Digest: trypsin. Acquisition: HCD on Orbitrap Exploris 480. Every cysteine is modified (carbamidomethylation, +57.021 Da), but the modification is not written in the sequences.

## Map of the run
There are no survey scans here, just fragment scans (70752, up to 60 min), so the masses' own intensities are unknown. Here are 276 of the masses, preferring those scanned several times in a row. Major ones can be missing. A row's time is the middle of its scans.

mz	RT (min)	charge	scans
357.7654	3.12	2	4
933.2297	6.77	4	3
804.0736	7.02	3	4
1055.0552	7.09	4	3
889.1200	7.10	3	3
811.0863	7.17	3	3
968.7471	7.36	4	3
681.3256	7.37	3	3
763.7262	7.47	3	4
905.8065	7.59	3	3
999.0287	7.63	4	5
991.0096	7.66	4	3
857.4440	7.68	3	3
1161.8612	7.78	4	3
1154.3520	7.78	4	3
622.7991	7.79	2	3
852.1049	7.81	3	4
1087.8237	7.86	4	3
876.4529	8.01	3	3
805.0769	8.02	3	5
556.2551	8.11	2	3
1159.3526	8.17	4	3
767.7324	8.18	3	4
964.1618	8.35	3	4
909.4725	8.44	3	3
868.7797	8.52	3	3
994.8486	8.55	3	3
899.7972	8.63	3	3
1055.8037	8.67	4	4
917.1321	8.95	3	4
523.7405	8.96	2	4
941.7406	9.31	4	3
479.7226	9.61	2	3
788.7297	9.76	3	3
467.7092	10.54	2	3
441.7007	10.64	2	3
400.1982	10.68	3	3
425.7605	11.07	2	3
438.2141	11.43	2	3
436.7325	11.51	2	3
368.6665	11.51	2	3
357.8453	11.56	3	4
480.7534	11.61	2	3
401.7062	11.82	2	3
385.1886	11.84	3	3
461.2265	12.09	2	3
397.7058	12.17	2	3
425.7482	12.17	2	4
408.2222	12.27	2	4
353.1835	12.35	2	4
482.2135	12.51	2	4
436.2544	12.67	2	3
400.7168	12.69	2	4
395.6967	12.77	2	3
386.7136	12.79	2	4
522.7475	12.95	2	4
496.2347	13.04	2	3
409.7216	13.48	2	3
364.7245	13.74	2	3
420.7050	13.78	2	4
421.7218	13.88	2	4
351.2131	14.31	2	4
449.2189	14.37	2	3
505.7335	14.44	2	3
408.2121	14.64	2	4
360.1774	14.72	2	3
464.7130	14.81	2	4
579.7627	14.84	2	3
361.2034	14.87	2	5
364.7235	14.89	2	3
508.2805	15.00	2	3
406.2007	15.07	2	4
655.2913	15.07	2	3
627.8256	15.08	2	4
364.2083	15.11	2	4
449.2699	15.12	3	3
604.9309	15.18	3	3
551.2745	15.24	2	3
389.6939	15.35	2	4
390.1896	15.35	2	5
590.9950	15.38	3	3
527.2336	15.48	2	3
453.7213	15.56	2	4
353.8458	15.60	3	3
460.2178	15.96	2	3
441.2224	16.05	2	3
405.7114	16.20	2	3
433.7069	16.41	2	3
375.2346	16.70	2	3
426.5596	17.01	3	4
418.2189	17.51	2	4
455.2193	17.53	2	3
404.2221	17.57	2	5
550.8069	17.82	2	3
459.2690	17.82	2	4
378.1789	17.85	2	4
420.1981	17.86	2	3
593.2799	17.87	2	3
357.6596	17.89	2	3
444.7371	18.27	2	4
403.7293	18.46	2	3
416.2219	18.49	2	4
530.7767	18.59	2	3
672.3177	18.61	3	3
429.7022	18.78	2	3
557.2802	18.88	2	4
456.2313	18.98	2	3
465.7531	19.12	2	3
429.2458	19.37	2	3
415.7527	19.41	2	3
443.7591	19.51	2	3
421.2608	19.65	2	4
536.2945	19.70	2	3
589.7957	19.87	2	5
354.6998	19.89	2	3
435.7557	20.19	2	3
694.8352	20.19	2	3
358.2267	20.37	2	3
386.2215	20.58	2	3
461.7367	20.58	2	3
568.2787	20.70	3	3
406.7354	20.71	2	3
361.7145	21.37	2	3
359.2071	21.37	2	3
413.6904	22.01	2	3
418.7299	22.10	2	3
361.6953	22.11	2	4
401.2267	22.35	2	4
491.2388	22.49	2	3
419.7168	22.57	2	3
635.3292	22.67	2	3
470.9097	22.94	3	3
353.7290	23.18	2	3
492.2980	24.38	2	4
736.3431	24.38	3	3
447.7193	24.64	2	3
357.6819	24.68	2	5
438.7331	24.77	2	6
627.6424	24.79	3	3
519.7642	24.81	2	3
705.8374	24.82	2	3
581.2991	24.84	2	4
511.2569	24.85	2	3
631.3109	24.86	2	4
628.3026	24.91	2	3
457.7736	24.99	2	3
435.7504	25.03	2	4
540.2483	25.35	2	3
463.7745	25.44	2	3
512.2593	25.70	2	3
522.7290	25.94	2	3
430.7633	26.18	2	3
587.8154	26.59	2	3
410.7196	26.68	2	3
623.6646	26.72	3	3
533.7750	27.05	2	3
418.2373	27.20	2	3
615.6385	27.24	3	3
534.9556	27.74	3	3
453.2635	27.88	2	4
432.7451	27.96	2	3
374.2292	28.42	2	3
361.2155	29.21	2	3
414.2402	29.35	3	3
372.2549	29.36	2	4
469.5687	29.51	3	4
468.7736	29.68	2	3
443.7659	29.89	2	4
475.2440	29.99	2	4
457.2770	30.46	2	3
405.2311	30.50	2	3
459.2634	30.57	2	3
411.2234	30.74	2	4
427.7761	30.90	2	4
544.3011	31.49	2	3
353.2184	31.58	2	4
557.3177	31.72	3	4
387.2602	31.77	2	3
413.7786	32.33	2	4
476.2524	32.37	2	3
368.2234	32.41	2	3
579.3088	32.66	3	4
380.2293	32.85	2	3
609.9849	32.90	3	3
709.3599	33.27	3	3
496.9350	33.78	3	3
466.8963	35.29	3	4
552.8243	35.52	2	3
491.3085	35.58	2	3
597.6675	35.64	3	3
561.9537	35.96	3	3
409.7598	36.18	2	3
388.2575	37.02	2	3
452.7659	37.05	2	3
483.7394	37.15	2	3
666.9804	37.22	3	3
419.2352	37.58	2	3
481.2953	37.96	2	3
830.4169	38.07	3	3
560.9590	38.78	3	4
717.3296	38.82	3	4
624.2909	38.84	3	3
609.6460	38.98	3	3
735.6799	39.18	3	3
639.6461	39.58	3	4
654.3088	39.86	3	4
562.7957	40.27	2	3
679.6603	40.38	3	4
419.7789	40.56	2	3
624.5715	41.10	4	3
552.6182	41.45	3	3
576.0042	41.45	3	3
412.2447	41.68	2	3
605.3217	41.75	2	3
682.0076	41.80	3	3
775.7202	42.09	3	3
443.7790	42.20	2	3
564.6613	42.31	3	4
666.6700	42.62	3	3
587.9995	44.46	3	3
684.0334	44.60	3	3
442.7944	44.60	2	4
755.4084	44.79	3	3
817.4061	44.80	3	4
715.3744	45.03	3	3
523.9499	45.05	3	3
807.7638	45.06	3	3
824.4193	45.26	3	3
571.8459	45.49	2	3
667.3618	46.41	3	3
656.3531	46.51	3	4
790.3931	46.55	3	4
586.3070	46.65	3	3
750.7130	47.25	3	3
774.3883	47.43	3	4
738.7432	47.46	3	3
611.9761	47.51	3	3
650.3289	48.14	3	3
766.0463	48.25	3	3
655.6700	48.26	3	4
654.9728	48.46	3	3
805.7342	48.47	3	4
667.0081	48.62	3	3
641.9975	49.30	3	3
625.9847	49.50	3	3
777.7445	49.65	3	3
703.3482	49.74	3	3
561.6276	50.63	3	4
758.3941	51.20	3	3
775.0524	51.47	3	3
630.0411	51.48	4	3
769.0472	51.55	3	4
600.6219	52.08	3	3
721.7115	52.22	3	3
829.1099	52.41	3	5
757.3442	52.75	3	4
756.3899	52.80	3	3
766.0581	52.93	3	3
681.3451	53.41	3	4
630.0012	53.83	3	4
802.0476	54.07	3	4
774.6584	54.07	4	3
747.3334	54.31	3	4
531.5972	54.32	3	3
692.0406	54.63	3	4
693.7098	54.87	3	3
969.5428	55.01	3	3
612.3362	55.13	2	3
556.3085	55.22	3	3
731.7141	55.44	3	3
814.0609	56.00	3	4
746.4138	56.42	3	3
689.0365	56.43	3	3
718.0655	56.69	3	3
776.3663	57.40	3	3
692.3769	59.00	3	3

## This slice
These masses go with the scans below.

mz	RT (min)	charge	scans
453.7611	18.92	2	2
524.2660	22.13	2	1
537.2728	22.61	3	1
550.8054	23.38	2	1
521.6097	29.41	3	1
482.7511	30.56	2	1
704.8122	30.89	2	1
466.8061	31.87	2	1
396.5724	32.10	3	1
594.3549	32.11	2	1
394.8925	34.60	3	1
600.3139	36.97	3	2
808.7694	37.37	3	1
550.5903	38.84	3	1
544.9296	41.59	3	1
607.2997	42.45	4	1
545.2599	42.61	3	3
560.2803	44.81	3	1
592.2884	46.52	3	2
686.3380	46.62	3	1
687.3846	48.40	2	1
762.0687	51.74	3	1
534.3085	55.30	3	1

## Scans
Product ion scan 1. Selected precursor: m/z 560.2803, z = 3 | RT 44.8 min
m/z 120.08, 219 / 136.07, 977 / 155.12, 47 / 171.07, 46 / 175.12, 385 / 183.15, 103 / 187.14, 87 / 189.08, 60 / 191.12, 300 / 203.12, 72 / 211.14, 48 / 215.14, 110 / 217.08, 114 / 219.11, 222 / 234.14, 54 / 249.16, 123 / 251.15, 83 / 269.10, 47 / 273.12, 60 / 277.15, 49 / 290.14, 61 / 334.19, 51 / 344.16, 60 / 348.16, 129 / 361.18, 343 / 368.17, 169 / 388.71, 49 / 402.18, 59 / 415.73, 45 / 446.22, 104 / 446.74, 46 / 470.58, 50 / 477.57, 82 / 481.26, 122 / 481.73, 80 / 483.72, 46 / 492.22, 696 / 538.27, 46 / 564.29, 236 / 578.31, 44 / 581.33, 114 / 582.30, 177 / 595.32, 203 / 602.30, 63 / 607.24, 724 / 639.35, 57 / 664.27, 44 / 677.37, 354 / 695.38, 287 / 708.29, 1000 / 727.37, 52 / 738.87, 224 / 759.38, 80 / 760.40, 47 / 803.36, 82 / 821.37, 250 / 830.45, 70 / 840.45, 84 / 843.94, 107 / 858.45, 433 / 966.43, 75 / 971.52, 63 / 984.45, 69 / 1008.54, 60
Annotated peaks: [(175.12, "y(1) +R"), (290.14, "y(2) +D"), (361.18, "y(3) +A"), (492.22, "y(4) +M"), (607.24, "y(5) +D"), (708.29, "y(6) +T"), (821.37, "y(7) +L"), (984.45, "y(8) +Y"), (368.17, "b(3) +VMH"), (481.26, "b(4) +L"), (582.30, "b(5) +T"), (695.38, "b(6) +I"), (858.45, "b(7) +Y"), (971.52, "b(8) +L"), (273.12, "y(2)-NH3"), (344.16, "y(3)-NH3"), (803.36, "y(7)-H2O"), (402.18, "y(7)-H2O(2+)"), (966.43, "y(8)-H2O"), (483.72, "y(8)-H2O(2+)"), (564.29, "b(5)-H2O"), (677.37, "b(6)-H2O"), (203.12, "a(2)"), (830.45, "a(7)"), (187.14, "LT-CO internal"), (189.08, "TD-CO internal"), (215.14, "LT internal"), (217.08, "TD internal"), (249.16, "IY-CO internal"), (251.15, "HL internal"), (269.10, "MH internal"), (277.15, "IY internal"), (136.07, "imm(Y)")]
Best match: VMHLTIYLTDMADR
Posterior probability: 99%
Next best: none

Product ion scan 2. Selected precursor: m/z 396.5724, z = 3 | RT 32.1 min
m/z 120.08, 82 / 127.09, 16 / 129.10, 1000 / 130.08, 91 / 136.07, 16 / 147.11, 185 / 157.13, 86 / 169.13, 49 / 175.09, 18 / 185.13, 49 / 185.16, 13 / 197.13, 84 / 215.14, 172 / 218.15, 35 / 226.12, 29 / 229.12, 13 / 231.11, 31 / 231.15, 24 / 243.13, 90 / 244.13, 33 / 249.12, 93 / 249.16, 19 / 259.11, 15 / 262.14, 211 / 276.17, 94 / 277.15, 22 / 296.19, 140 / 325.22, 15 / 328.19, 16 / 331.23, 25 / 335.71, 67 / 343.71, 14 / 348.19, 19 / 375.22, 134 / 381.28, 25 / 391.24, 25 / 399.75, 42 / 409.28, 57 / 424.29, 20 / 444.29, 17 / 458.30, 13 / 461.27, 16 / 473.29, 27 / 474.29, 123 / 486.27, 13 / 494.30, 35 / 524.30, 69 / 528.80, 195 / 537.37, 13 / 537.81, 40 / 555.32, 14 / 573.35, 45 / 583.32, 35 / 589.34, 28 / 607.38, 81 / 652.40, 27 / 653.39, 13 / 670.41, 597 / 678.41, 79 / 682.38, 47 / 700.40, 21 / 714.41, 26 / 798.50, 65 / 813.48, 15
Annotated peaks: [(147.11, "y(1) +K"), (262.14, "y(2) +D"), (375.22, "y(3) +I"), (474.29, "y(4) +V"), (573.35, "y(5) +V"), (670.41, "y(6) +P"), (335.71, "y(6)(2+)"), (798.50, "y(7) +K"), (399.75, "y(7)(2+)"), (473.29, "y(8)(2+) +F"), (537.81, "y(9)(2+) +E"), (243.13, "b(2) +IE"), (714.41, "b(6)"), (813.48, "b(7) +V"), (129.10, "y(1)-H2O"), (130.08, "y(1)-NH3"), (244.13, "y(2)-H2O"), (652.40, "y(6)-H2O"), (653.39, "y(6)-NH3"), (391.24, "y(7)-NH3(2+)"), (528.80, "y(9)-H2O(2+)"), (215.14, "a(2)"), (169.13, "PV-CO internal"), (197.13, "PV internal"), (229.12, "ID internal"), (276.17, "FK internal"), (296.19, "PVV internal"), (325.22, "KPV internal"), (328.19, "VID internal"), (409.28, "PVVI internal"), (424.29, "KPVV internal"), (524.30, "PVVID internal"), (120.08, "imm(F)")]
Best match: IEFKPVVIDK
Posterior probability: 99%
Next best: none

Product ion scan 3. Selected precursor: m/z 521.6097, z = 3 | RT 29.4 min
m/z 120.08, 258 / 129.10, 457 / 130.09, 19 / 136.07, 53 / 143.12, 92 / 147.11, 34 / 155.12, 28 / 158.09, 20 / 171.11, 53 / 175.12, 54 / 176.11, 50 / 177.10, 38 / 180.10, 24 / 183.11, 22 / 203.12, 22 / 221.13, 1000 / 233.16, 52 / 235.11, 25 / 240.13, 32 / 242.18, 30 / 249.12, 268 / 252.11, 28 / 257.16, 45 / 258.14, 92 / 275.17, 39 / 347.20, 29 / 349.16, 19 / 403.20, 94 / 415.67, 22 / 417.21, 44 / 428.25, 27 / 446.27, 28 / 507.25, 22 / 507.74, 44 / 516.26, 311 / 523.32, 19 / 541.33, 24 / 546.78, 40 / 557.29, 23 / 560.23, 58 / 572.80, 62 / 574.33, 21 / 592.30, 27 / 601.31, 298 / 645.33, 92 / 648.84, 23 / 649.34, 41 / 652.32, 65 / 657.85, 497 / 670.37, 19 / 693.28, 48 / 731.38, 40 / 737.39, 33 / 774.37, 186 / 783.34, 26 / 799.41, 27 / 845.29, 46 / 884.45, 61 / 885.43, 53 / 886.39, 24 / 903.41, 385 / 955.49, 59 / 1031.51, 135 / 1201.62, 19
Annotated peaks: [(175.12, "y(1) +R"), (403.20, "y(3) +NN"), (645.33, "y(5) +EI"), (774.37, "y(6) +E"), (903.41, "y(7) +E"), (1031.51, "y(8) +K"), (516.26, "y(8)(2+)"), (572.80, "y(9)(2+) +I"), (1201.62, "y(10) +G"), (601.31, "y(10)(2+)"), (657.85, "y(11)(2+) +I"), (731.38, "y(12)(2+) +F"), (249.12, "b(2) +TF"), (158.09, "y(1)-NH3"), (886.39, "y(7)-NH3"), (507.25, "y(8)-H2O(2+)"), (507.74, "y(8)-NH3(2+)"), (592.30, "y(10)-H2O(2+)"), (648.84, "y(11)-H2O(2+)"), (649.34, "y(11)-NH3(2+)"), (221.13, "a(2)"), (143.12, "IG-CO internal"), (171.11, "IG internal"), (240.13, "KE-H2O internal"), (242.18, "IK internal"), (258.14, "KE internal"), (428.25, "GIKE internal"), (120.08, "imm(F)")]
Best match: TFIGIKEEEINNR
Posterior probability: 99%
Next best: none

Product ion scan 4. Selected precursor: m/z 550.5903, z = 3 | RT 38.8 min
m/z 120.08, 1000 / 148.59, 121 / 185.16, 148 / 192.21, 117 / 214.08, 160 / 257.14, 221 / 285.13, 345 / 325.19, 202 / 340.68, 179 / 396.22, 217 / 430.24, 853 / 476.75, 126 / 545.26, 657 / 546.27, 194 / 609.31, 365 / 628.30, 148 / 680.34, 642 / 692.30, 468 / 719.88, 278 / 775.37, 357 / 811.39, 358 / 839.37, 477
Annotated peaks: [(430.24, "y(4)"), (545.26, "y(5) +N(+0.98)"), (692.30, "y(6) +M(+15.99)"), (839.37, "y(7) +F"), (285.13, "b(2) +HF"), (609.31, "b(5) +PLN"), (680.34, "b(6) +A"), (340.68, "b(6)(2+)"), (811.39, "b(7) +M"), (628.30, "y(6)-CH4SO"), (775.37, "y(7)-CH4SO"), (257.14, "a(2)"), (325.19, "PLN internal"), (396.22, "PLNA internal"), (120.08, "imm(F)")]
Best match: HFPLNAMFM(+15.99)N(+0.98)GPTR
Posterior probability: 99%
Next best: none

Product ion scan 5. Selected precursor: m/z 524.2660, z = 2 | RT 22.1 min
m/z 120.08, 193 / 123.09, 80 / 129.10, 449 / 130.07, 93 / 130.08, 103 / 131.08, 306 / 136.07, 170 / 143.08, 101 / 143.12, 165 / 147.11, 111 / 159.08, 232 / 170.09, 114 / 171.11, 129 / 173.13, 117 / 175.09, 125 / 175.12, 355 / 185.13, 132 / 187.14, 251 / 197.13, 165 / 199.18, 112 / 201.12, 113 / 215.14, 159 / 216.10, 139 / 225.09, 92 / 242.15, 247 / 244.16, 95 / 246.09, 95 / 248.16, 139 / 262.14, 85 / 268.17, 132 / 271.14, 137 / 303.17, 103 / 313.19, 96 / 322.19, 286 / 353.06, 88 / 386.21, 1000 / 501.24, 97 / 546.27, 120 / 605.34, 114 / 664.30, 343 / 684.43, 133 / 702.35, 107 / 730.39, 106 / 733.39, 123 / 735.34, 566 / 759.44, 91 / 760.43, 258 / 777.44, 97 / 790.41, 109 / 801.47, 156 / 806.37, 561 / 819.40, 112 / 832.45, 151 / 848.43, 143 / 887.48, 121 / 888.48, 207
Annotated peaks: [(175.12, "y(1) +R"), (386.21, "y(3) +PN"), (501.24, "y(4) +D"), (664.30, "y(5) +Y"), (735.34, "y(6) +A"), (806.37, "y(7) +A"), (242.15, "b(3) +GAL"), (313.19, "b(4) +A"), (136.07, "imm(Y)")]
Best match: GALAAYDPNR
Posterior probability: 99%
Next best: none

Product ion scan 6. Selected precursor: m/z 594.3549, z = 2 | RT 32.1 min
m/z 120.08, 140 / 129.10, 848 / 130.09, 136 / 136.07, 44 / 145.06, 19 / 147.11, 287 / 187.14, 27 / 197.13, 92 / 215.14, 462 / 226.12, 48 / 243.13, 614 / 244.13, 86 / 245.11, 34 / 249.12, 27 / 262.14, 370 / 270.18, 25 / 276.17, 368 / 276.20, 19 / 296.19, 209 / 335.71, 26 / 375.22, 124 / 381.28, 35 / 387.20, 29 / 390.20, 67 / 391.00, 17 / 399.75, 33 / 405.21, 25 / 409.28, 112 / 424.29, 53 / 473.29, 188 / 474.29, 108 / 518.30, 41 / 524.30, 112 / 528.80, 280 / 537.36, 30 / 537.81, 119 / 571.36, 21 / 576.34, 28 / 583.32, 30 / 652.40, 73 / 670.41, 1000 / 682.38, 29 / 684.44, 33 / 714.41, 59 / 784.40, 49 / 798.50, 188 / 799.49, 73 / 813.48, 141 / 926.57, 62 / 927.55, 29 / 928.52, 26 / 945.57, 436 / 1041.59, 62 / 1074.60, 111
The same neutral mass as scan 2, at another charge and at about the same time. Recurring here: scan 2's y(3), y(4), y(6), y(6)(2+), y(7), y(7)(2+), y(8)(2+) and y(9)(2+).
Annotated peaks: [(147.11, "y(1) +K"), (262.14, "y(2) +D"), (375.22, "y(3) +I"), (474.29, "y(4) +V"), (670.41, "y(6) +PV"), (335.71, "y(6)(2+)"), (798.50, "y(7) +K"), (399.75, "y(7)(2+)"), (945.57, "y(8) +F"), (473.29, "y(8)(2+)"), (1074.60, "y(9) +E"), (537.81, "y(9)(2+)"), (243.13, "b(2) +IE"), (390.20, "b(3) +F"), (518.30, "b(4) +K"), (714.41, "b(6) +PV"), (813.48, "b(7) +V"), (926.57, "b(8) +I"), (1041.59, "b(9) +D"), (129.10, "y(1)-H2O"), (130.09, "y(1)-NH3"), (244.13, "y(2)-H2O"), (245.11, "y(2)-NH3"), (652.40, "y(6)-H2O"), (927.55, "y(8)-H2O"), (528.80, "y(9)-H2O(2+)"), (215.14, "a(2)"), (197.13, "PV internal"), (276.17, "FK internal"), (296.19, "PVV internal"), (387.20, "EFK-H2O internal"), (405.21, "EFK internal"), (409.28, "PVVI internal"), (424.29, "KPVV internal"), (524.30, "PVVID internal"), (120.08, "imm(F)")]
Best match: IEFKPVVIDK
Posterior probability: 99%
Next best: none

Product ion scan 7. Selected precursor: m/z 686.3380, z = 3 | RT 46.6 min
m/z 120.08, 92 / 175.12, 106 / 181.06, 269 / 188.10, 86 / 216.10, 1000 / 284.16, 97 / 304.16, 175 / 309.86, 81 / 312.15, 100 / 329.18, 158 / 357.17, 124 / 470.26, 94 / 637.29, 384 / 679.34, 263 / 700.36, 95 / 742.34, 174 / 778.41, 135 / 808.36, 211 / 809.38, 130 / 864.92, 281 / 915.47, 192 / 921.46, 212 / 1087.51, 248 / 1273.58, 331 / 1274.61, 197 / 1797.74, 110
Annotated peaks: [(175.12, "y(1) +R"), (304.16, "y(2) +E"), (679.34, "y(5) +FVE"), (778.41, "y(6) +V"), (915.47, "y(7) +H"), (1087.51, "y(9) +GD"), (1273.58, "y(10) +W"), (637.29, "y(10)(2+)"), (808.36, "y(13)(2+) +DQV"), (864.92, "y(14)(2+) +L"), (921.46, "y(15)(2+) +L"), (216.10, "b(2) +SQ"), (329.18, "b(3) +L"), (742.34, "y(12)-NH3(2+)"), (312.15, "b(3)-NH3"), (188.10, "a(2)"), (357.17, "LDQ internal"), (470.26, "QLLD internal"), (120.08, "imm(F)")]
Best match: SQLLDQVWGDHVFVEER
Posterior probability: 99%
Next best: none

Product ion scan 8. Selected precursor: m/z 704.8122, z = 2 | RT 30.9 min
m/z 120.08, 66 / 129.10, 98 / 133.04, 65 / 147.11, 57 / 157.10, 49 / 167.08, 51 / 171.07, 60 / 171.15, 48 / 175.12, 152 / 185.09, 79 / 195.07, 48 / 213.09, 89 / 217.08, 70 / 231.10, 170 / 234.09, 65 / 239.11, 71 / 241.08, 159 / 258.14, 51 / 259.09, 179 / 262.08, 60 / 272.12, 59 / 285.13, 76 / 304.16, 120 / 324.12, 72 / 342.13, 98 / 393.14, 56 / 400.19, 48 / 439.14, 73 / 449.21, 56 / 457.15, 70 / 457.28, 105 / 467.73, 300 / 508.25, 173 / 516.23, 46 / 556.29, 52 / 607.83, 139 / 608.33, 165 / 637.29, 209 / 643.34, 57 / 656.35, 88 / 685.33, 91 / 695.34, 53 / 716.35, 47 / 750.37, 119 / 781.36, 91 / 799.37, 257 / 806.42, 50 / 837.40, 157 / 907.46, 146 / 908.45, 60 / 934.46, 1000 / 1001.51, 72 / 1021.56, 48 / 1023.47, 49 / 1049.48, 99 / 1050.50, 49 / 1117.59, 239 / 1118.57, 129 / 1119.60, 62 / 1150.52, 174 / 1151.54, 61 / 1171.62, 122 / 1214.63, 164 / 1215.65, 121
Annotated peaks: [(175.12, "y(1) +R"), (304.16, "y(2) +E"), (508.25, "y(4) +GF"), (637.29, "y(5) +E"), (750.37, "y(6) +L"), (837.40, "y(7) +S"), (934.46, "y(8) +P"), (467.73, "y(8)(2+)"), (1049.48, "y(9) +D"), (1150.52, "y(10) +T"), (259.09, "b(2) +EE"), (516.23, "y(9)-H2O(2+)"), (241.08, "b(2)-H2O"), (342.13, "b(3)-H2O"), (457.15, "b(4)-H2O"), (231.10, "a(2)"), (157.10, "PS-CO internal"), (167.08, "PS-H2O internal"), (185.09, "PS internal"), (213.09, "DP internal"), (217.08, "TD internal"), (120.08, "imm(F)")]
Best match: EETDPSLEGFER
Posterior probability: 99%
Next best: none

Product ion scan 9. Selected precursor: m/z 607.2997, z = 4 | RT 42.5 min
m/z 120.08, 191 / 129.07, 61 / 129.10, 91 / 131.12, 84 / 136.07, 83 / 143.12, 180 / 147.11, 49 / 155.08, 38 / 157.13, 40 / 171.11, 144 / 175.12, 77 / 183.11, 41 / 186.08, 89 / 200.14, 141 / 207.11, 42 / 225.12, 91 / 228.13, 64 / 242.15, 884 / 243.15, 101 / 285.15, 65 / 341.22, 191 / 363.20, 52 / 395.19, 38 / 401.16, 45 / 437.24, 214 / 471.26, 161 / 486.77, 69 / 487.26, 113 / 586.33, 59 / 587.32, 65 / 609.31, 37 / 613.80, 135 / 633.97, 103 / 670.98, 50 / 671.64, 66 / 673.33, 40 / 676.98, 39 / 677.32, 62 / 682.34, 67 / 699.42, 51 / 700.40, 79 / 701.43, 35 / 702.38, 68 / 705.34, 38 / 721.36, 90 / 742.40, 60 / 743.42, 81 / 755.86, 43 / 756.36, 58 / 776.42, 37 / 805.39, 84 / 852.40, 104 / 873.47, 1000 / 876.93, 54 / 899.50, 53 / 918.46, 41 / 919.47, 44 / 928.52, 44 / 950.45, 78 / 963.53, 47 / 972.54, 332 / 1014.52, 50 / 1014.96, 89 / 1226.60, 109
Annotated peaks: [(175.12, "y(1) +R"), (471.26, "y(4) +PQA"), (1226.60, "y(10)"), (613.80, "y(10)(2+)"), (682.34, "y(11)(2+) +H"), (755.86, "y(12)(2+) +F"), (876.93, "y(14)(2+) +NQ"), (950.45, "y(15)(2+) +F"), (633.97, "y(15)(3+)"), (1014.96, "y(16)(2+) +E"), (676.98, "y(16)(3+)"), (171.11, "b(2) +VA"), (285.15, "b(3) +N"), (673.33, "y(11)-H2O(2+)"), (143.12, "a(2)"), (120.08, "imm(F)"), (677.32, "y(16)(3+) isotope"), (756.36, "y(12)(2+) isotope")]
Best match: VANLEFNQFHPTCLFHPQAR
Posterior probability: 99%
Next best: none

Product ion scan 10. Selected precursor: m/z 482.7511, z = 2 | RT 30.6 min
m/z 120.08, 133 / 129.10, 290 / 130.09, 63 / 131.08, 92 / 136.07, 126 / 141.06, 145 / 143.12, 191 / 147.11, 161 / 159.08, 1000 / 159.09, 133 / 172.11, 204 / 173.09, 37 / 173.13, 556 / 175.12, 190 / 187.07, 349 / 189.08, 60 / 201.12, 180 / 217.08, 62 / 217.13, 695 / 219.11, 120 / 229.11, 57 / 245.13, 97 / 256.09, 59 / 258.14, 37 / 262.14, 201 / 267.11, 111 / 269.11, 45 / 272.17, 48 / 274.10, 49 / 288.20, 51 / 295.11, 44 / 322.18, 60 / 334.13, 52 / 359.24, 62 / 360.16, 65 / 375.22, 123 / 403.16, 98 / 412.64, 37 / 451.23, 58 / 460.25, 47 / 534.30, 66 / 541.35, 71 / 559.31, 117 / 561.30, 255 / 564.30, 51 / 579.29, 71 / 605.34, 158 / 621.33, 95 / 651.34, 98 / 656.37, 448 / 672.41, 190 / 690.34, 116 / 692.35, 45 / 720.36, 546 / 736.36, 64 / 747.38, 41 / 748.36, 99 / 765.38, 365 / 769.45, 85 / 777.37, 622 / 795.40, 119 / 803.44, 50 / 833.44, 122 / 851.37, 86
Annotated peaks: [(175.12, "y(1) +R"), (288.20, "y(2) +I"), (534.30, "y(4) +VM(+15.99)"), (605.34, "y(5) +A"), (720.36, "y(6) +D"), (833.44, "y(7) +L"), (245.13, "b(2) +ML"), (360.16, "b(3) +D"), (656.37, "y(6)-CH4SO"), (769.45, "y(7)-CH4SO"), (217.13, "a(2)")]
Best match: MLDAVM(+15.99)IR
Posterior probability: 99%
Next best: none
Likely also present: DASEWLDK (2+), giving y(1) 147.11, b(2) 187.07, y(2) 262.14, b(3) 274.10, y(3) 375.22, y(4) 561.30, y(5) 690.34, y(6) 777.37

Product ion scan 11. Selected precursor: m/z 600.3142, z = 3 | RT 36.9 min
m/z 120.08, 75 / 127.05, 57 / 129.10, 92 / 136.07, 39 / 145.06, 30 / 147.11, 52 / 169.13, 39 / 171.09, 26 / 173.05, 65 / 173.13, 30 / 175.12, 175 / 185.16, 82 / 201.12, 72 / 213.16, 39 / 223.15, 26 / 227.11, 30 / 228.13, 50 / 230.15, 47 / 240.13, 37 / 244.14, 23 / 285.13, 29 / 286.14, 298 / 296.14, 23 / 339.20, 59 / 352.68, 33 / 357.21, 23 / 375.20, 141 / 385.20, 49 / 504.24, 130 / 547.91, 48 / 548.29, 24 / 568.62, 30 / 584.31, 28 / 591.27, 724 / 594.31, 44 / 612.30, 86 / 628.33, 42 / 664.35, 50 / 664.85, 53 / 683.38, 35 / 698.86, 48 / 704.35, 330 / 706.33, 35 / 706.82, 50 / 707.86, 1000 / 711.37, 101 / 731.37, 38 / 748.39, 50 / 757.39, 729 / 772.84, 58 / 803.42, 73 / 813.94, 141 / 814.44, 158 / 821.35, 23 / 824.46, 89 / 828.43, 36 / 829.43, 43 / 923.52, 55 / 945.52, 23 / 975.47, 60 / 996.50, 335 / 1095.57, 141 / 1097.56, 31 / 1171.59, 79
Annotated peaks: [(175.12, "y(1) +R"), (375.20, "y(3) +AE"), (504.24, "y(4) +E"), (591.27, "y(5) +S"), (296.14, "y(5)(2+)"), (704.35, "y(6) +L"), (352.68, "y(6)(2+)"), (803.42, "y(7) +V"), (975.47, "y(9) +GD"), (1171.59, "y(11) +PV"), (664.35, "y(12)(2+) +R"), (707.86, "y(13)(2+) +S"), (757.39, "y(14)(2+) +V"), (813.94, "y(15)(2+) +L"), (173.05, "b(2) +GD"), (286.14, "b(3) +L"), (385.20, "b(4) +V"), (628.33, "b(6) +SR"), (824.46, "b(8) +PV"), (996.50, "b(10) +GD"), (1095.57, "b(11) +V"), (548.29, "b(11)(2+)"), (748.39, "b(15)(2+)"), (698.86, "y(13)-H2O(2+)"), (145.06, "a(2)"), (357.21, "a(4)"), (594.31, "p-H2O(3+)"), (173.13, "LS-CO internal"), (185.16, "LV-CO internal"), (201.12, "LS internal"), (213.16, "LV internal"), (244.14, "SR internal"), (664.85, "y(12)(2+) isotope"), (814.44, "y(15)(2+) isotope")]
Best match: GDLVSRPVGDVLSEAER
Posterior probability: 99%
Next best: none

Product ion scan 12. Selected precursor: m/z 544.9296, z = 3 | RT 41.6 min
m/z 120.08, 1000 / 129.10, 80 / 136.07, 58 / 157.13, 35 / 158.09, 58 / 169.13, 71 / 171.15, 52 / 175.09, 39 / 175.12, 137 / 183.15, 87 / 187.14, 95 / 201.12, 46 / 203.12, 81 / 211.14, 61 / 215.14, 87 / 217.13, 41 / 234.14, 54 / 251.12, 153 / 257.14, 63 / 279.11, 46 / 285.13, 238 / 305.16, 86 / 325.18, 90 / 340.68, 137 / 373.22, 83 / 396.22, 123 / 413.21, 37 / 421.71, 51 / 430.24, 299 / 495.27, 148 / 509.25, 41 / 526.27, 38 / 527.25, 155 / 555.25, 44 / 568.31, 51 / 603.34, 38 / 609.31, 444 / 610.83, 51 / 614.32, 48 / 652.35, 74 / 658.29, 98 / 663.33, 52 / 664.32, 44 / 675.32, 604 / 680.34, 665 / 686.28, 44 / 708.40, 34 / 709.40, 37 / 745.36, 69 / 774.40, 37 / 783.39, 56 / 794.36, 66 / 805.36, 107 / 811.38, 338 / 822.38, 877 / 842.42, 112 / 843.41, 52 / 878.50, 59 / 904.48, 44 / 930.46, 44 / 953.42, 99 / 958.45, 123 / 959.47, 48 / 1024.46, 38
Against scan 4, the neutral mass is about 16.98 Da lighter. Recurring here: scan 4's b(2), b(5), b(6), b(6)(2+), b(7) and y(4). Moved by the same mass: scan 4's y(6) to 675.32, y(7) to 822.38.
Annotated peaks: [(175.12, "y(1) +R"), (373.22, "y(3) +PT"), (430.24, "y(4) +G"), (675.32, "y(6) +MN"), (822.38, "y(7) +F"), (953.42, "y(8) +M"), (1024.46, "y(9) +A"), (285.13, "b(2) +HF"), (495.27, "b(4) +PL"), (609.31, "b(5) +N"), (305.16, "b(5)(2+)"), (680.34, "b(6) +A"), (340.68, "b(6)(2+)"), (811.38, "b(7) +M"), (958.45, "b(8) +F"), (158.09, "y(1)-NH3"), (413.21, "y(4)-NH3"), (526.27, "y(5)-H2O"), (527.25, "y(5)-NH3"), (658.29, "y(6)-NH3"), (805.36, "y(7)-NH3"), (794.36, "b(7)-NH3"), (257.14, "a(2)"), (652.35, "a(6)"), (783.39, "a(7)"), (930.46, "a(8)"), (183.15, "PL-CO internal"), (211.14, "PL internal"), (251.12, "MF-CO internal"), (279.11, "MF internal"), (325.18, "PLN internal"), (396.22, "PLNA internal"), (120.08, "imm(F)")]
Best match: HFPLNAMFMNGPTR
Posterior probability: 99%
Next best: none

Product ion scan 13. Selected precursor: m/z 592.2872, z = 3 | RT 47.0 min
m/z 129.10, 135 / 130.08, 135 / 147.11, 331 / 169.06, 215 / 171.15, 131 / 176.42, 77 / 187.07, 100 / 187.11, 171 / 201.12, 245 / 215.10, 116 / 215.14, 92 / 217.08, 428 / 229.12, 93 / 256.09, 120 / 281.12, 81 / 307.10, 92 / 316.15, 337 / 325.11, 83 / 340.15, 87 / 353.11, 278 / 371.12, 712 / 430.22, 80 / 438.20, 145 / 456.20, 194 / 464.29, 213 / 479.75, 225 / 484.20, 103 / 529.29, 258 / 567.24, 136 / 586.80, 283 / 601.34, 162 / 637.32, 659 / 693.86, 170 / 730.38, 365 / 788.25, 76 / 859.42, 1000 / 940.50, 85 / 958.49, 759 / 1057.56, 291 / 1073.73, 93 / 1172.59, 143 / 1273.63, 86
Annotated peaks: [(147.11, "y(1) +K"), (464.29, "y(4) +FGI"), (601.34, "y(5) +H"), (730.38, "y(6) +E"), (859.42, "y(7) +E"), (430.22, "y(7)(2+)"), (958.49, "y(8) +V"), (479.75, "y(8)(2+)"), (1057.56, "y(9) +V"), (529.29, "y(9)(2+)"), (1172.59, "y(10) +D"), (586.80, "y(10)(2+)"), (1273.63, "y(11) +T"), (637.32, "y(11)(2+)"), (693.86, "y(12)(2+) +I"), (187.07, "b(2) +EG"), (129.10, "y(1)-H2O"), (130.08, "y(1)-NH3"), (169.06, "b(2)-H2O"), (256.09, "b(3)-H2O"), (371.12, "b(4)-H2O"), (484.20, "b(5)-H2O"), (187.11, "DV-CO internal"), (201.12, "DI-CO internal"), (215.10, "DV internal"), (215.14, "IT internal"), (217.08, "TD internal"), (229.12, "DI internal"), (316.15, "SDI internal")]
Best match: EGSDITDVVEEHFGIK
Posterior probability: 99%
Next best: none

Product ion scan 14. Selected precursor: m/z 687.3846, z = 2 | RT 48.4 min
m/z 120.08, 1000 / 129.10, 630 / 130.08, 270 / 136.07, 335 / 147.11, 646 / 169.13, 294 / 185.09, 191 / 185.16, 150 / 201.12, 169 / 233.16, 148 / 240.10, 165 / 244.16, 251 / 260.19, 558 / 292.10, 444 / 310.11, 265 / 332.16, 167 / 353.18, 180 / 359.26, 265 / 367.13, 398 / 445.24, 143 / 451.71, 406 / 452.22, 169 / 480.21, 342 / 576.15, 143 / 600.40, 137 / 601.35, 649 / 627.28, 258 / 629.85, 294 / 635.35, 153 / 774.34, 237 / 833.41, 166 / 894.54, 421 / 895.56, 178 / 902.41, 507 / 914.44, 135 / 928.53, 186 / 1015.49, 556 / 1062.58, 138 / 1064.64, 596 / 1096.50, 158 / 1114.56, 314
Annotated peaks: [(147.11, "y(1) +K"), (260.19, "y(2) +L"), (359.26, "y(3) +V"), (600.40, "y(5) +QI"), (894.54, "y(7) +FF"), (1064.64, "y(9) +GL"), (601.35, "y(10)(2+) +H"), (310.11, "b(3) +GDH"), (367.13, "b(4) +G"), (480.21, "b(5) +L"), (627.28, "b(6) +F"), (774.34, "b(7) +F"), (902.41, "b(8) +Q"), (451.71, "b(8)(2+)"), (1015.49, "b(9) +I"), (1114.56, "b(10) +V"), (129.10, "y(1)-H2O"), (130.08, "y(1)-NH3"), (292.10, "b(3)-H2O"), (452.22, "a(5)"), (120.08, "imm(F)")]
Best match: GDHGLFFQIVLK
Posterior probability: 99%
Next best: none

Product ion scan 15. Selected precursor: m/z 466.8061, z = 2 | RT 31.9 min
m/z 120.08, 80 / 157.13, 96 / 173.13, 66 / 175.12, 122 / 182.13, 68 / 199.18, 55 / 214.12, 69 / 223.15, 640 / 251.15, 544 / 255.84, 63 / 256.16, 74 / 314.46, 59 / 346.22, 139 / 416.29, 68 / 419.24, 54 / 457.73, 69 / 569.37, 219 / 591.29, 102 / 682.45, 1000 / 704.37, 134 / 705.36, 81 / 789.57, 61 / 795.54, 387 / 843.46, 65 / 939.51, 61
Annotated peaks: [(175.12, "y(1) +R"), (569.37, "y(5)"), (682.45, "y(6) +I"), (795.54, "y(7) +L"), (251.15, "b(2) +HL"), (346.22, "b(3)-H2O"), (223.15, "a(2)")]
Best match: HLIAILPR
Posterior probability: 99%
Next best: none

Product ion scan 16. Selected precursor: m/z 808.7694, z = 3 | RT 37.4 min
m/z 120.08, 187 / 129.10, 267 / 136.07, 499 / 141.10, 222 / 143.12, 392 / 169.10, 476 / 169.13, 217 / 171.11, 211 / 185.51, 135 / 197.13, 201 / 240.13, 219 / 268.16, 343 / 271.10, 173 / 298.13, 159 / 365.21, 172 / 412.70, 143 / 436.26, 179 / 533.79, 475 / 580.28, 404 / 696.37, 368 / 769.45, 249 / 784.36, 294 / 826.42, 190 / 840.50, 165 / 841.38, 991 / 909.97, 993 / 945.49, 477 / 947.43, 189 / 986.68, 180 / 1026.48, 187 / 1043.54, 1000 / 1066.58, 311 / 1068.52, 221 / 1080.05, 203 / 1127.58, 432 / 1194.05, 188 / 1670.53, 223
Annotated peaks: [(769.45, "y(7)"), (840.50, "y(8) +A"), (1066.58, "y(10) +PE"), (533.79, "y(10)(2+)"), (909.97, "y(18)(2+)"), (945.49, "y(19)(2+) +A"), (1043.54, "y(21)(2+) +PV"), (1127.58, "y(23)(2+) +PA"), (171.11, "b(2) +VA"), (268.16, "b(3) +P"), (436.26, "b(5) +AP"), (143.12, "a(2)"), (141.10, "AP-CO internal"), (169.10, "AP internal"), (169.13, "PV-CO internal"), (197.13, "PV internal"), (240.13, "APA internal"), (365.21, "PAPV internal")]
Best match: VAPAPVAPAPAPEPAPEAPVAEVVR plus a sodium ion in place of a proton (+21.982 Da), site not determined
Posterior probability: 40%
Next best: none

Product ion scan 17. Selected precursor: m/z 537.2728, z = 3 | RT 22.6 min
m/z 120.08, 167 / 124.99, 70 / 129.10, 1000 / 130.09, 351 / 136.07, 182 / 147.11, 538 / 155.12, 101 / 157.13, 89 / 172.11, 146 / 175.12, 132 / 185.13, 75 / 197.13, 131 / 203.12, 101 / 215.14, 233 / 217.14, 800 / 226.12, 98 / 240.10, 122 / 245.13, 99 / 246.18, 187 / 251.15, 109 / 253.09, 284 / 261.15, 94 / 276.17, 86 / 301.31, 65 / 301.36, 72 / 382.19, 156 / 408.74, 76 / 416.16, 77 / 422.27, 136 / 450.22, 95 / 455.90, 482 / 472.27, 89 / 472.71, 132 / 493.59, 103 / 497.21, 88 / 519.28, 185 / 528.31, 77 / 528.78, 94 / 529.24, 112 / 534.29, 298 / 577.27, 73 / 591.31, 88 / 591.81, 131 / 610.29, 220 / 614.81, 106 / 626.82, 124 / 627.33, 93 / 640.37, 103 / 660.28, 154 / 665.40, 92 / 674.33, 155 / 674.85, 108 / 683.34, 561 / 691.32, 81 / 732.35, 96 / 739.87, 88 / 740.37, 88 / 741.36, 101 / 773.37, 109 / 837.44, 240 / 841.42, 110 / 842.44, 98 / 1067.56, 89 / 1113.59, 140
Annotated peaks: [(147.11, "y(1) +K"), (422.27, "y(3) +FK"), (665.40, "y(5) +KD"), (837.44, "y(7) +GD"), (1113.59, "y(9) +YI"), (614.81, "y(10)(2+) +D"), (683.34, "y(11)(2+) +H"), (455.90, "y(11)(3+)"), (739.87, "y(12)(2+) +L"), (493.59, "y(12)(3+)"), (245.13, "b(2) +ML"), (382.19, "b(3) +H"), (497.21, "b(4) +D"), (660.28, "b(5) +Y"), (773.37, "b(6) +I"), (732.35, "b(12)(2+)"), (129.10, "y(1)-H2O"), (130.09, "y(1)-NH3"), (674.33, "y(11)-H2O(2+)"), (217.14, "a(2)"), (120.08, "imm(F)"), (136.07, "imm(Y)"), (740.37, "y(12)(2+) isotope")]
Best match: MLHDYIGDKDFKK
Posterior probability: 99%
Next best: none

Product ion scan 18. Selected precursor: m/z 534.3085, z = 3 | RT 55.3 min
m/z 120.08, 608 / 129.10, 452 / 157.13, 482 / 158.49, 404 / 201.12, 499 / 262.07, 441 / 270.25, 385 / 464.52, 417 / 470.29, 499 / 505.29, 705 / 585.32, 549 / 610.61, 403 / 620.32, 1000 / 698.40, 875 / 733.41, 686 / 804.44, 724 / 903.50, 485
Annotated peaks: [(505.29, "y(5)"), (620.32, "y(6) +D"), (733.41, "y(7) +L"), (804.44, "y(8) +A"), (903.50, "y(9) +V"), (585.32, "b(5)"), (698.40, "b(6) +I"), (129.10, "y(1)-H2O"), (201.12, "a(2)"), (470.29, "IKDL internal")]
Best match: DIKDLIVALDIGTSK
Posterior probability: 90%
Next best: none

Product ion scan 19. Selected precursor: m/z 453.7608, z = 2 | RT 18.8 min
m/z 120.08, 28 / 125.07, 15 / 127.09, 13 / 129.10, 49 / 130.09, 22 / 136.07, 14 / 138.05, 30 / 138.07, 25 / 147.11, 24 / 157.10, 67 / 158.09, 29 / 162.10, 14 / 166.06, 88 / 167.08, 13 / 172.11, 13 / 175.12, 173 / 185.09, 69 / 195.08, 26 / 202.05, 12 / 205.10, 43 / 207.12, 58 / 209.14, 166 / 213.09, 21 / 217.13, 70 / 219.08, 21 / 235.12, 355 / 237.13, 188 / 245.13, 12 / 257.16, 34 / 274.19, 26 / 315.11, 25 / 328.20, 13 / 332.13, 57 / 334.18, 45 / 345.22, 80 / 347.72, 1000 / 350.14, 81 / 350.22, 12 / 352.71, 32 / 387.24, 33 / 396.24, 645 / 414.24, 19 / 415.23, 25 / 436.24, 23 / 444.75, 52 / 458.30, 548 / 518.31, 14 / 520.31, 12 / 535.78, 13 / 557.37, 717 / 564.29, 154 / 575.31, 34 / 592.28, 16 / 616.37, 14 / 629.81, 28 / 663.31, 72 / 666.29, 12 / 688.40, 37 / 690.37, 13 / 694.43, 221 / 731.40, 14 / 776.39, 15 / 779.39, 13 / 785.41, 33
Annotated peaks: [(175.12, "y(1) +R"), (274.19, "y(2) +V"), (345.22, "y(3) +A"), (458.30, "y(4) +L"), (557.37, "y(5) +V"), (694.43, "y(6) +H"), (347.72, "y(6)(2+)"), (396.24, "y(7)(2+) +P"), (213.09, "b(2) +DP"), (350.14, "b(3) +H"), (158.09, "y(1)-NH3"), (257.16, "y(2)-NH3"), (328.20, "y(3)-NH3"), (195.08, "b(2)-H2O"), (332.13, "b(3)-H2O"), (185.09, "a(2)"), (444.75, "p-H2O(2+)"), (207.12, "PH-CO internal"), (209.14, "HV-CO internal"), (235.12, "PH internal"), (237.13, "HV internal"), (334.18, "PHV internal"), (350.22, "HVL internal"), (518.31, "PHVLA internal")]
Best match: DPHVLAVR
Posterior probability: 99%
Next best: none

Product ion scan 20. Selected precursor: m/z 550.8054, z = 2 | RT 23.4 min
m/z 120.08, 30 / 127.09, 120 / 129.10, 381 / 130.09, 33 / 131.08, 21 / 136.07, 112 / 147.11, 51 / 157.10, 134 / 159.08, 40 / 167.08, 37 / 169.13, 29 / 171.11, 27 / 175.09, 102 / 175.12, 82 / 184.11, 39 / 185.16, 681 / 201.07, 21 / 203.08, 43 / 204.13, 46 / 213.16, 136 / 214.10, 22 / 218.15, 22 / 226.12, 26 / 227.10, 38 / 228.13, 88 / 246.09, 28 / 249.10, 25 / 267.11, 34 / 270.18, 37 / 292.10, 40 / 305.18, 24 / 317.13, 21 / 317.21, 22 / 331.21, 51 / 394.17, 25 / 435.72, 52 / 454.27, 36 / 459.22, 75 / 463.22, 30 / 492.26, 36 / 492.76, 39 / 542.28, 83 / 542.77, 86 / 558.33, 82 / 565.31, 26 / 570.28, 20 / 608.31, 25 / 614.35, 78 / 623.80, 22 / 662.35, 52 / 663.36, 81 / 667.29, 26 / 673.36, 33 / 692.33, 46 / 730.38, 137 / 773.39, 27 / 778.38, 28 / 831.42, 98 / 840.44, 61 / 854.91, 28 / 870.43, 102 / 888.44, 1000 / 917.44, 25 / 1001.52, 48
Annotated peaks: [(175.12, "y(1) +R"), (331.21, "y(3) +GV"), (558.33, "y(5) +NI"), (673.36, "y(6) +D"), (730.38, "y(7) +G"), (831.42, "y(8) +T"), (888.44, "y(9) +G"), (1001.52, "y(10) +I"), (213.16, "b(2) +VI"), (270.18, "b(3) +G"), (870.43, "y(9)-H2O"), (435.72, "y(9)-H2O(2+)"), (492.26, "y(10)-H2O(2+)"), (185.16, "a(2)"), (129.10, "GV-CO internal"), (131.08, "GT-CO internal"), (157.10, "GV internal"), (159.08, "GT internal"), (171.11, "IG internal"), (228.13, "NI internal"), (492.76, "y(10)-H2O(2+) isotope")]
Best match: VIGTGDNIGVR
Posterior probability: 99%
Next best: none

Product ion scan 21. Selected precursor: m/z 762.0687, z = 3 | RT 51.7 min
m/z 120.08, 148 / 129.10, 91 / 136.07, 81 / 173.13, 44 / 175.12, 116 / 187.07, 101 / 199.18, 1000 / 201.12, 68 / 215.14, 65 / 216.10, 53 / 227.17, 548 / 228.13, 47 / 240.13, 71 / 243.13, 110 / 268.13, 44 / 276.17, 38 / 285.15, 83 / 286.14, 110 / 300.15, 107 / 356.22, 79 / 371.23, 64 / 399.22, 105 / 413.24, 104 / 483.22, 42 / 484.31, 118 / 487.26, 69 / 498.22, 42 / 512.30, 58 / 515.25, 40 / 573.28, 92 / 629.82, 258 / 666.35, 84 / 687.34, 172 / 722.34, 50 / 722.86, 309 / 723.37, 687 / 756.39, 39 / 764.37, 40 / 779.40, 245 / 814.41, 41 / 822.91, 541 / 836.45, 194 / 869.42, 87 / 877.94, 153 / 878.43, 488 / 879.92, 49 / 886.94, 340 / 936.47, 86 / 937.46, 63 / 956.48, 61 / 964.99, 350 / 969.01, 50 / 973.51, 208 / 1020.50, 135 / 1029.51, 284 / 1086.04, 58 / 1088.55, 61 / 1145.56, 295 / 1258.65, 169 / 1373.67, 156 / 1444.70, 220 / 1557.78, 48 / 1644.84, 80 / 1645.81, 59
Annotated peaks: [(175.12, "y(1) +R"), (276.17, "y(2) +T"), (666.35, "y(6)"), (723.37, "y(7) +G"), (836.45, "y(8) +L"), (973.51, "y(9) +H"), (487.26, "y(9)(2+)"), (1088.55, "y(10) +D"), (1145.56, "y(11) +G"), (573.28, "y(11)(2+)"), (1258.65, "y(12) +L"), (629.82, "y(12)(2+)"), (1373.67, "y(13) +D"), (687.34, "y(13)(2+)"), (1444.70, "y(14) +A"), (722.86, "y(14)(2+)"), (1557.78, "y(15) +L"), (779.40, "y(15)(2+)"), (822.91, "y(16)(2+) +S"), (886.94, "y(17)(2+) +Q"), (936.47, "y(18)(2+) +V"), (964.99, "y(19)(2+) +G"), (1029.51, "y(20)(2+) +E"), (1086.04, "y(21)(2+) +L"), (227.17, "b(2) +LL"), (356.22, "b(3) +E"), (413.24, "b(4) +G"), (512.30, "b(5) +V"), (956.48, "y(9)-NH3"), (814.41, "y(16)-NH3(2+)"), (877.94, "y(17)-H2O(2+)"), (878.43, "y(17)-NH3(2+)"), (1020.50, "y(20)-H2O(2+)"), (199.18, "a(2)"), (484.31, "a(5)"), (756.39, "p-NH3(3+)"), (173.13, "SL-CO internal"), (187.07, "EG internal"), (201.12, "SL internal"), (215.14, "LE-CO internal"), (216.10, "QS internal"), (228.13, "VQ internal"), (243.13, "LE internal"), (268.13, "EGV-H2O internal"), (285.15, "GVQ internal"), (286.14, "EGV internal"), (300.15, "LEG internal"), (399.22, "LEGV internal"), (136.07, "imm(Y)")]
Best match: LLEGVQSLADLGDHLGGGLYTR
Posterior probability: 99%
Next best: none

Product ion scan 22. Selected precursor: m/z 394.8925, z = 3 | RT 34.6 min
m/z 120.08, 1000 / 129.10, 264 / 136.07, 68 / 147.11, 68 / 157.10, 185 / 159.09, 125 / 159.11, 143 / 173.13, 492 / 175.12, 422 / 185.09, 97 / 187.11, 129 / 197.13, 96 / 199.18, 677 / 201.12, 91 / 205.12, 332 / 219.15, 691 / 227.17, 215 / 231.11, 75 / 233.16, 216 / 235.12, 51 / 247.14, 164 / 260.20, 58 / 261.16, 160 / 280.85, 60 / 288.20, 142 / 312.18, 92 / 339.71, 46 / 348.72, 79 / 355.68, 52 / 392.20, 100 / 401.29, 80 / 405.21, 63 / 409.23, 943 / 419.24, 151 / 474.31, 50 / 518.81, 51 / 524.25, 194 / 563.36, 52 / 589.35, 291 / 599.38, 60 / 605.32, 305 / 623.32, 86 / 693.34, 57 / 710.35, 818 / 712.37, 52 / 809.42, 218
Annotated peaks: [(175.12, "y(1) +R"), (312.18, "y(2) +H"), (409.23, "y(3) +P"), (205.12, "y(3)(2+)"), (524.25, "y(4) +D"), (623.32, "y(5) +V"), (710.35, "y(6) +S"), (355.68, "y(6)(2+)"), (809.42, "y(7) +V"), (405.21, "y(7)(2+)"), (227.17, "b(2) +IL"), (392.20, "y(3)-NH3"), (605.32, "y(5)-H2O"), (199.18, "a(2)"), (159.11, "VS-CO internal"), (187.11, "VS internal"), (219.15, "FV-CO internal"), (233.16, "LF-CO internal"), (235.12, "PH internal"), (247.14, "FV internal"), (261.16, "LF internal"), (120.08, "imm(F)")]
Best match: ILFVSVDPHR
Posterior probability: 99%
Next best: none

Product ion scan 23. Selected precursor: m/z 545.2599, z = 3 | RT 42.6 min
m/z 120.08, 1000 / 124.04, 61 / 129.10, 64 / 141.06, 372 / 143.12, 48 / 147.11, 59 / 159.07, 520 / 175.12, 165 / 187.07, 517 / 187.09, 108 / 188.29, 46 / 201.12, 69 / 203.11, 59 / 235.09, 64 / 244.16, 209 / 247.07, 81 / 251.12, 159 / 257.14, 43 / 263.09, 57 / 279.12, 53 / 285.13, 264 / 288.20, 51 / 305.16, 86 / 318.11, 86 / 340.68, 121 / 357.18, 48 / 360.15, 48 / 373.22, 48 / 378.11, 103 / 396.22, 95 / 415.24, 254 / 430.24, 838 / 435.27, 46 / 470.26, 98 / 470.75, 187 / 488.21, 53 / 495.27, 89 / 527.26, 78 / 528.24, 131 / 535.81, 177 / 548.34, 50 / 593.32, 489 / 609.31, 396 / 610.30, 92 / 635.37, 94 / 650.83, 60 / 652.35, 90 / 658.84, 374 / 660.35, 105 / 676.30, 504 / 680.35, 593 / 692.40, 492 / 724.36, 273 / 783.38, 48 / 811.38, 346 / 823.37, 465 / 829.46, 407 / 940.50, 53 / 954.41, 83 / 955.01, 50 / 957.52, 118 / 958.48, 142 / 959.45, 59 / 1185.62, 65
Compared with scan 12, the neutral mass is about 0.99 Da heavier. The peaks in common include scan 12's b(5), b(5)(2+), b(6), b(6)(2+), b(7), y(1), y(3) and y(4). Shifted by that mass: that scan's y(6) to 676.30, y(7) to 823.37, y(8) to 954.41.
Annotated peaks: [(175.12, "y(1) +R"), (373.22, "y(3) +PT"), (430.24, "y(4) +G"), (676.30, "y(6) +MN(+0.98)"), (823.37, "y(7) +F"), (954.41, "y(8) +M"), (285.13, "b(2) +HF"), (495.27, "b(4) +PL"), (609.31, "b(5) +N"), (305.16, "b(5)(2+)"), (680.35, "b(6) +A"), (340.68, "b(6)(2+)"), (811.38, "b(7) +M"), (528.24, "y(5)-NH3"), (257.14, "a(2)"), (652.35, "a(6)"), (247.07, "MN(+0.98) internal"), (251.12, "MF-CO internal"), (279.12, "MF internal"), (396.22, "PLNA internal"), (527.26, "PLNAM internal"), (120.08, "imm(F)")]
Best match: HFPLNAMFMN(+0.98)GPTR
Posterior probability: 99%
Next best: none

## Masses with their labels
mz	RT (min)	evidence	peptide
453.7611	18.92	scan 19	DPHVLAVR
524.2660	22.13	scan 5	GALAAYDPNR
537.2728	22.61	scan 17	MLHDYIGDKDFKK
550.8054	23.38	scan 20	VIGTGDNIGVR
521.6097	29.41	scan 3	TFIGIKEEEINNR
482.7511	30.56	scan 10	MLDAVM(+15.99)IR
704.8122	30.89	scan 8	EETDPSLEGFER
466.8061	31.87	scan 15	HLIAILPR
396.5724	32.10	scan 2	IEFKPVVIDK
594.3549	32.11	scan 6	IEFKPVVIDK
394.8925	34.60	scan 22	ILFVSVDPHR
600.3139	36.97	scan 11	GDLVSRPVGDVLSEAER
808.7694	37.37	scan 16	VAPAPVAPAPAPEPAPEAPVAEVVR with a sodium ion in place of a proton (+21.982 Da) (unlocalised) (only a guess)
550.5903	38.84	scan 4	HFPLNAMFM(+15.99)N(+0.98)GPTR
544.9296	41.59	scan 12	HFPLNAMFMNGPTR
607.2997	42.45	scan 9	VANLEFNQFHPTCLFHPQAR
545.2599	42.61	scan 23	HFPLNAMFMN(+0.98)GPTR
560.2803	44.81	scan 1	VMHLTIYLTDMADR
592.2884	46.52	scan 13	EGSDITDVVEEHFGIK
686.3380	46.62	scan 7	SQLLDQVWGDHVFVEER
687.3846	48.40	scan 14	GDHGLFFQIVLK
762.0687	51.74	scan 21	LLEGVQSLADLGDHLGGGLYTR
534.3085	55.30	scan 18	DIKDLIVALDIGTSK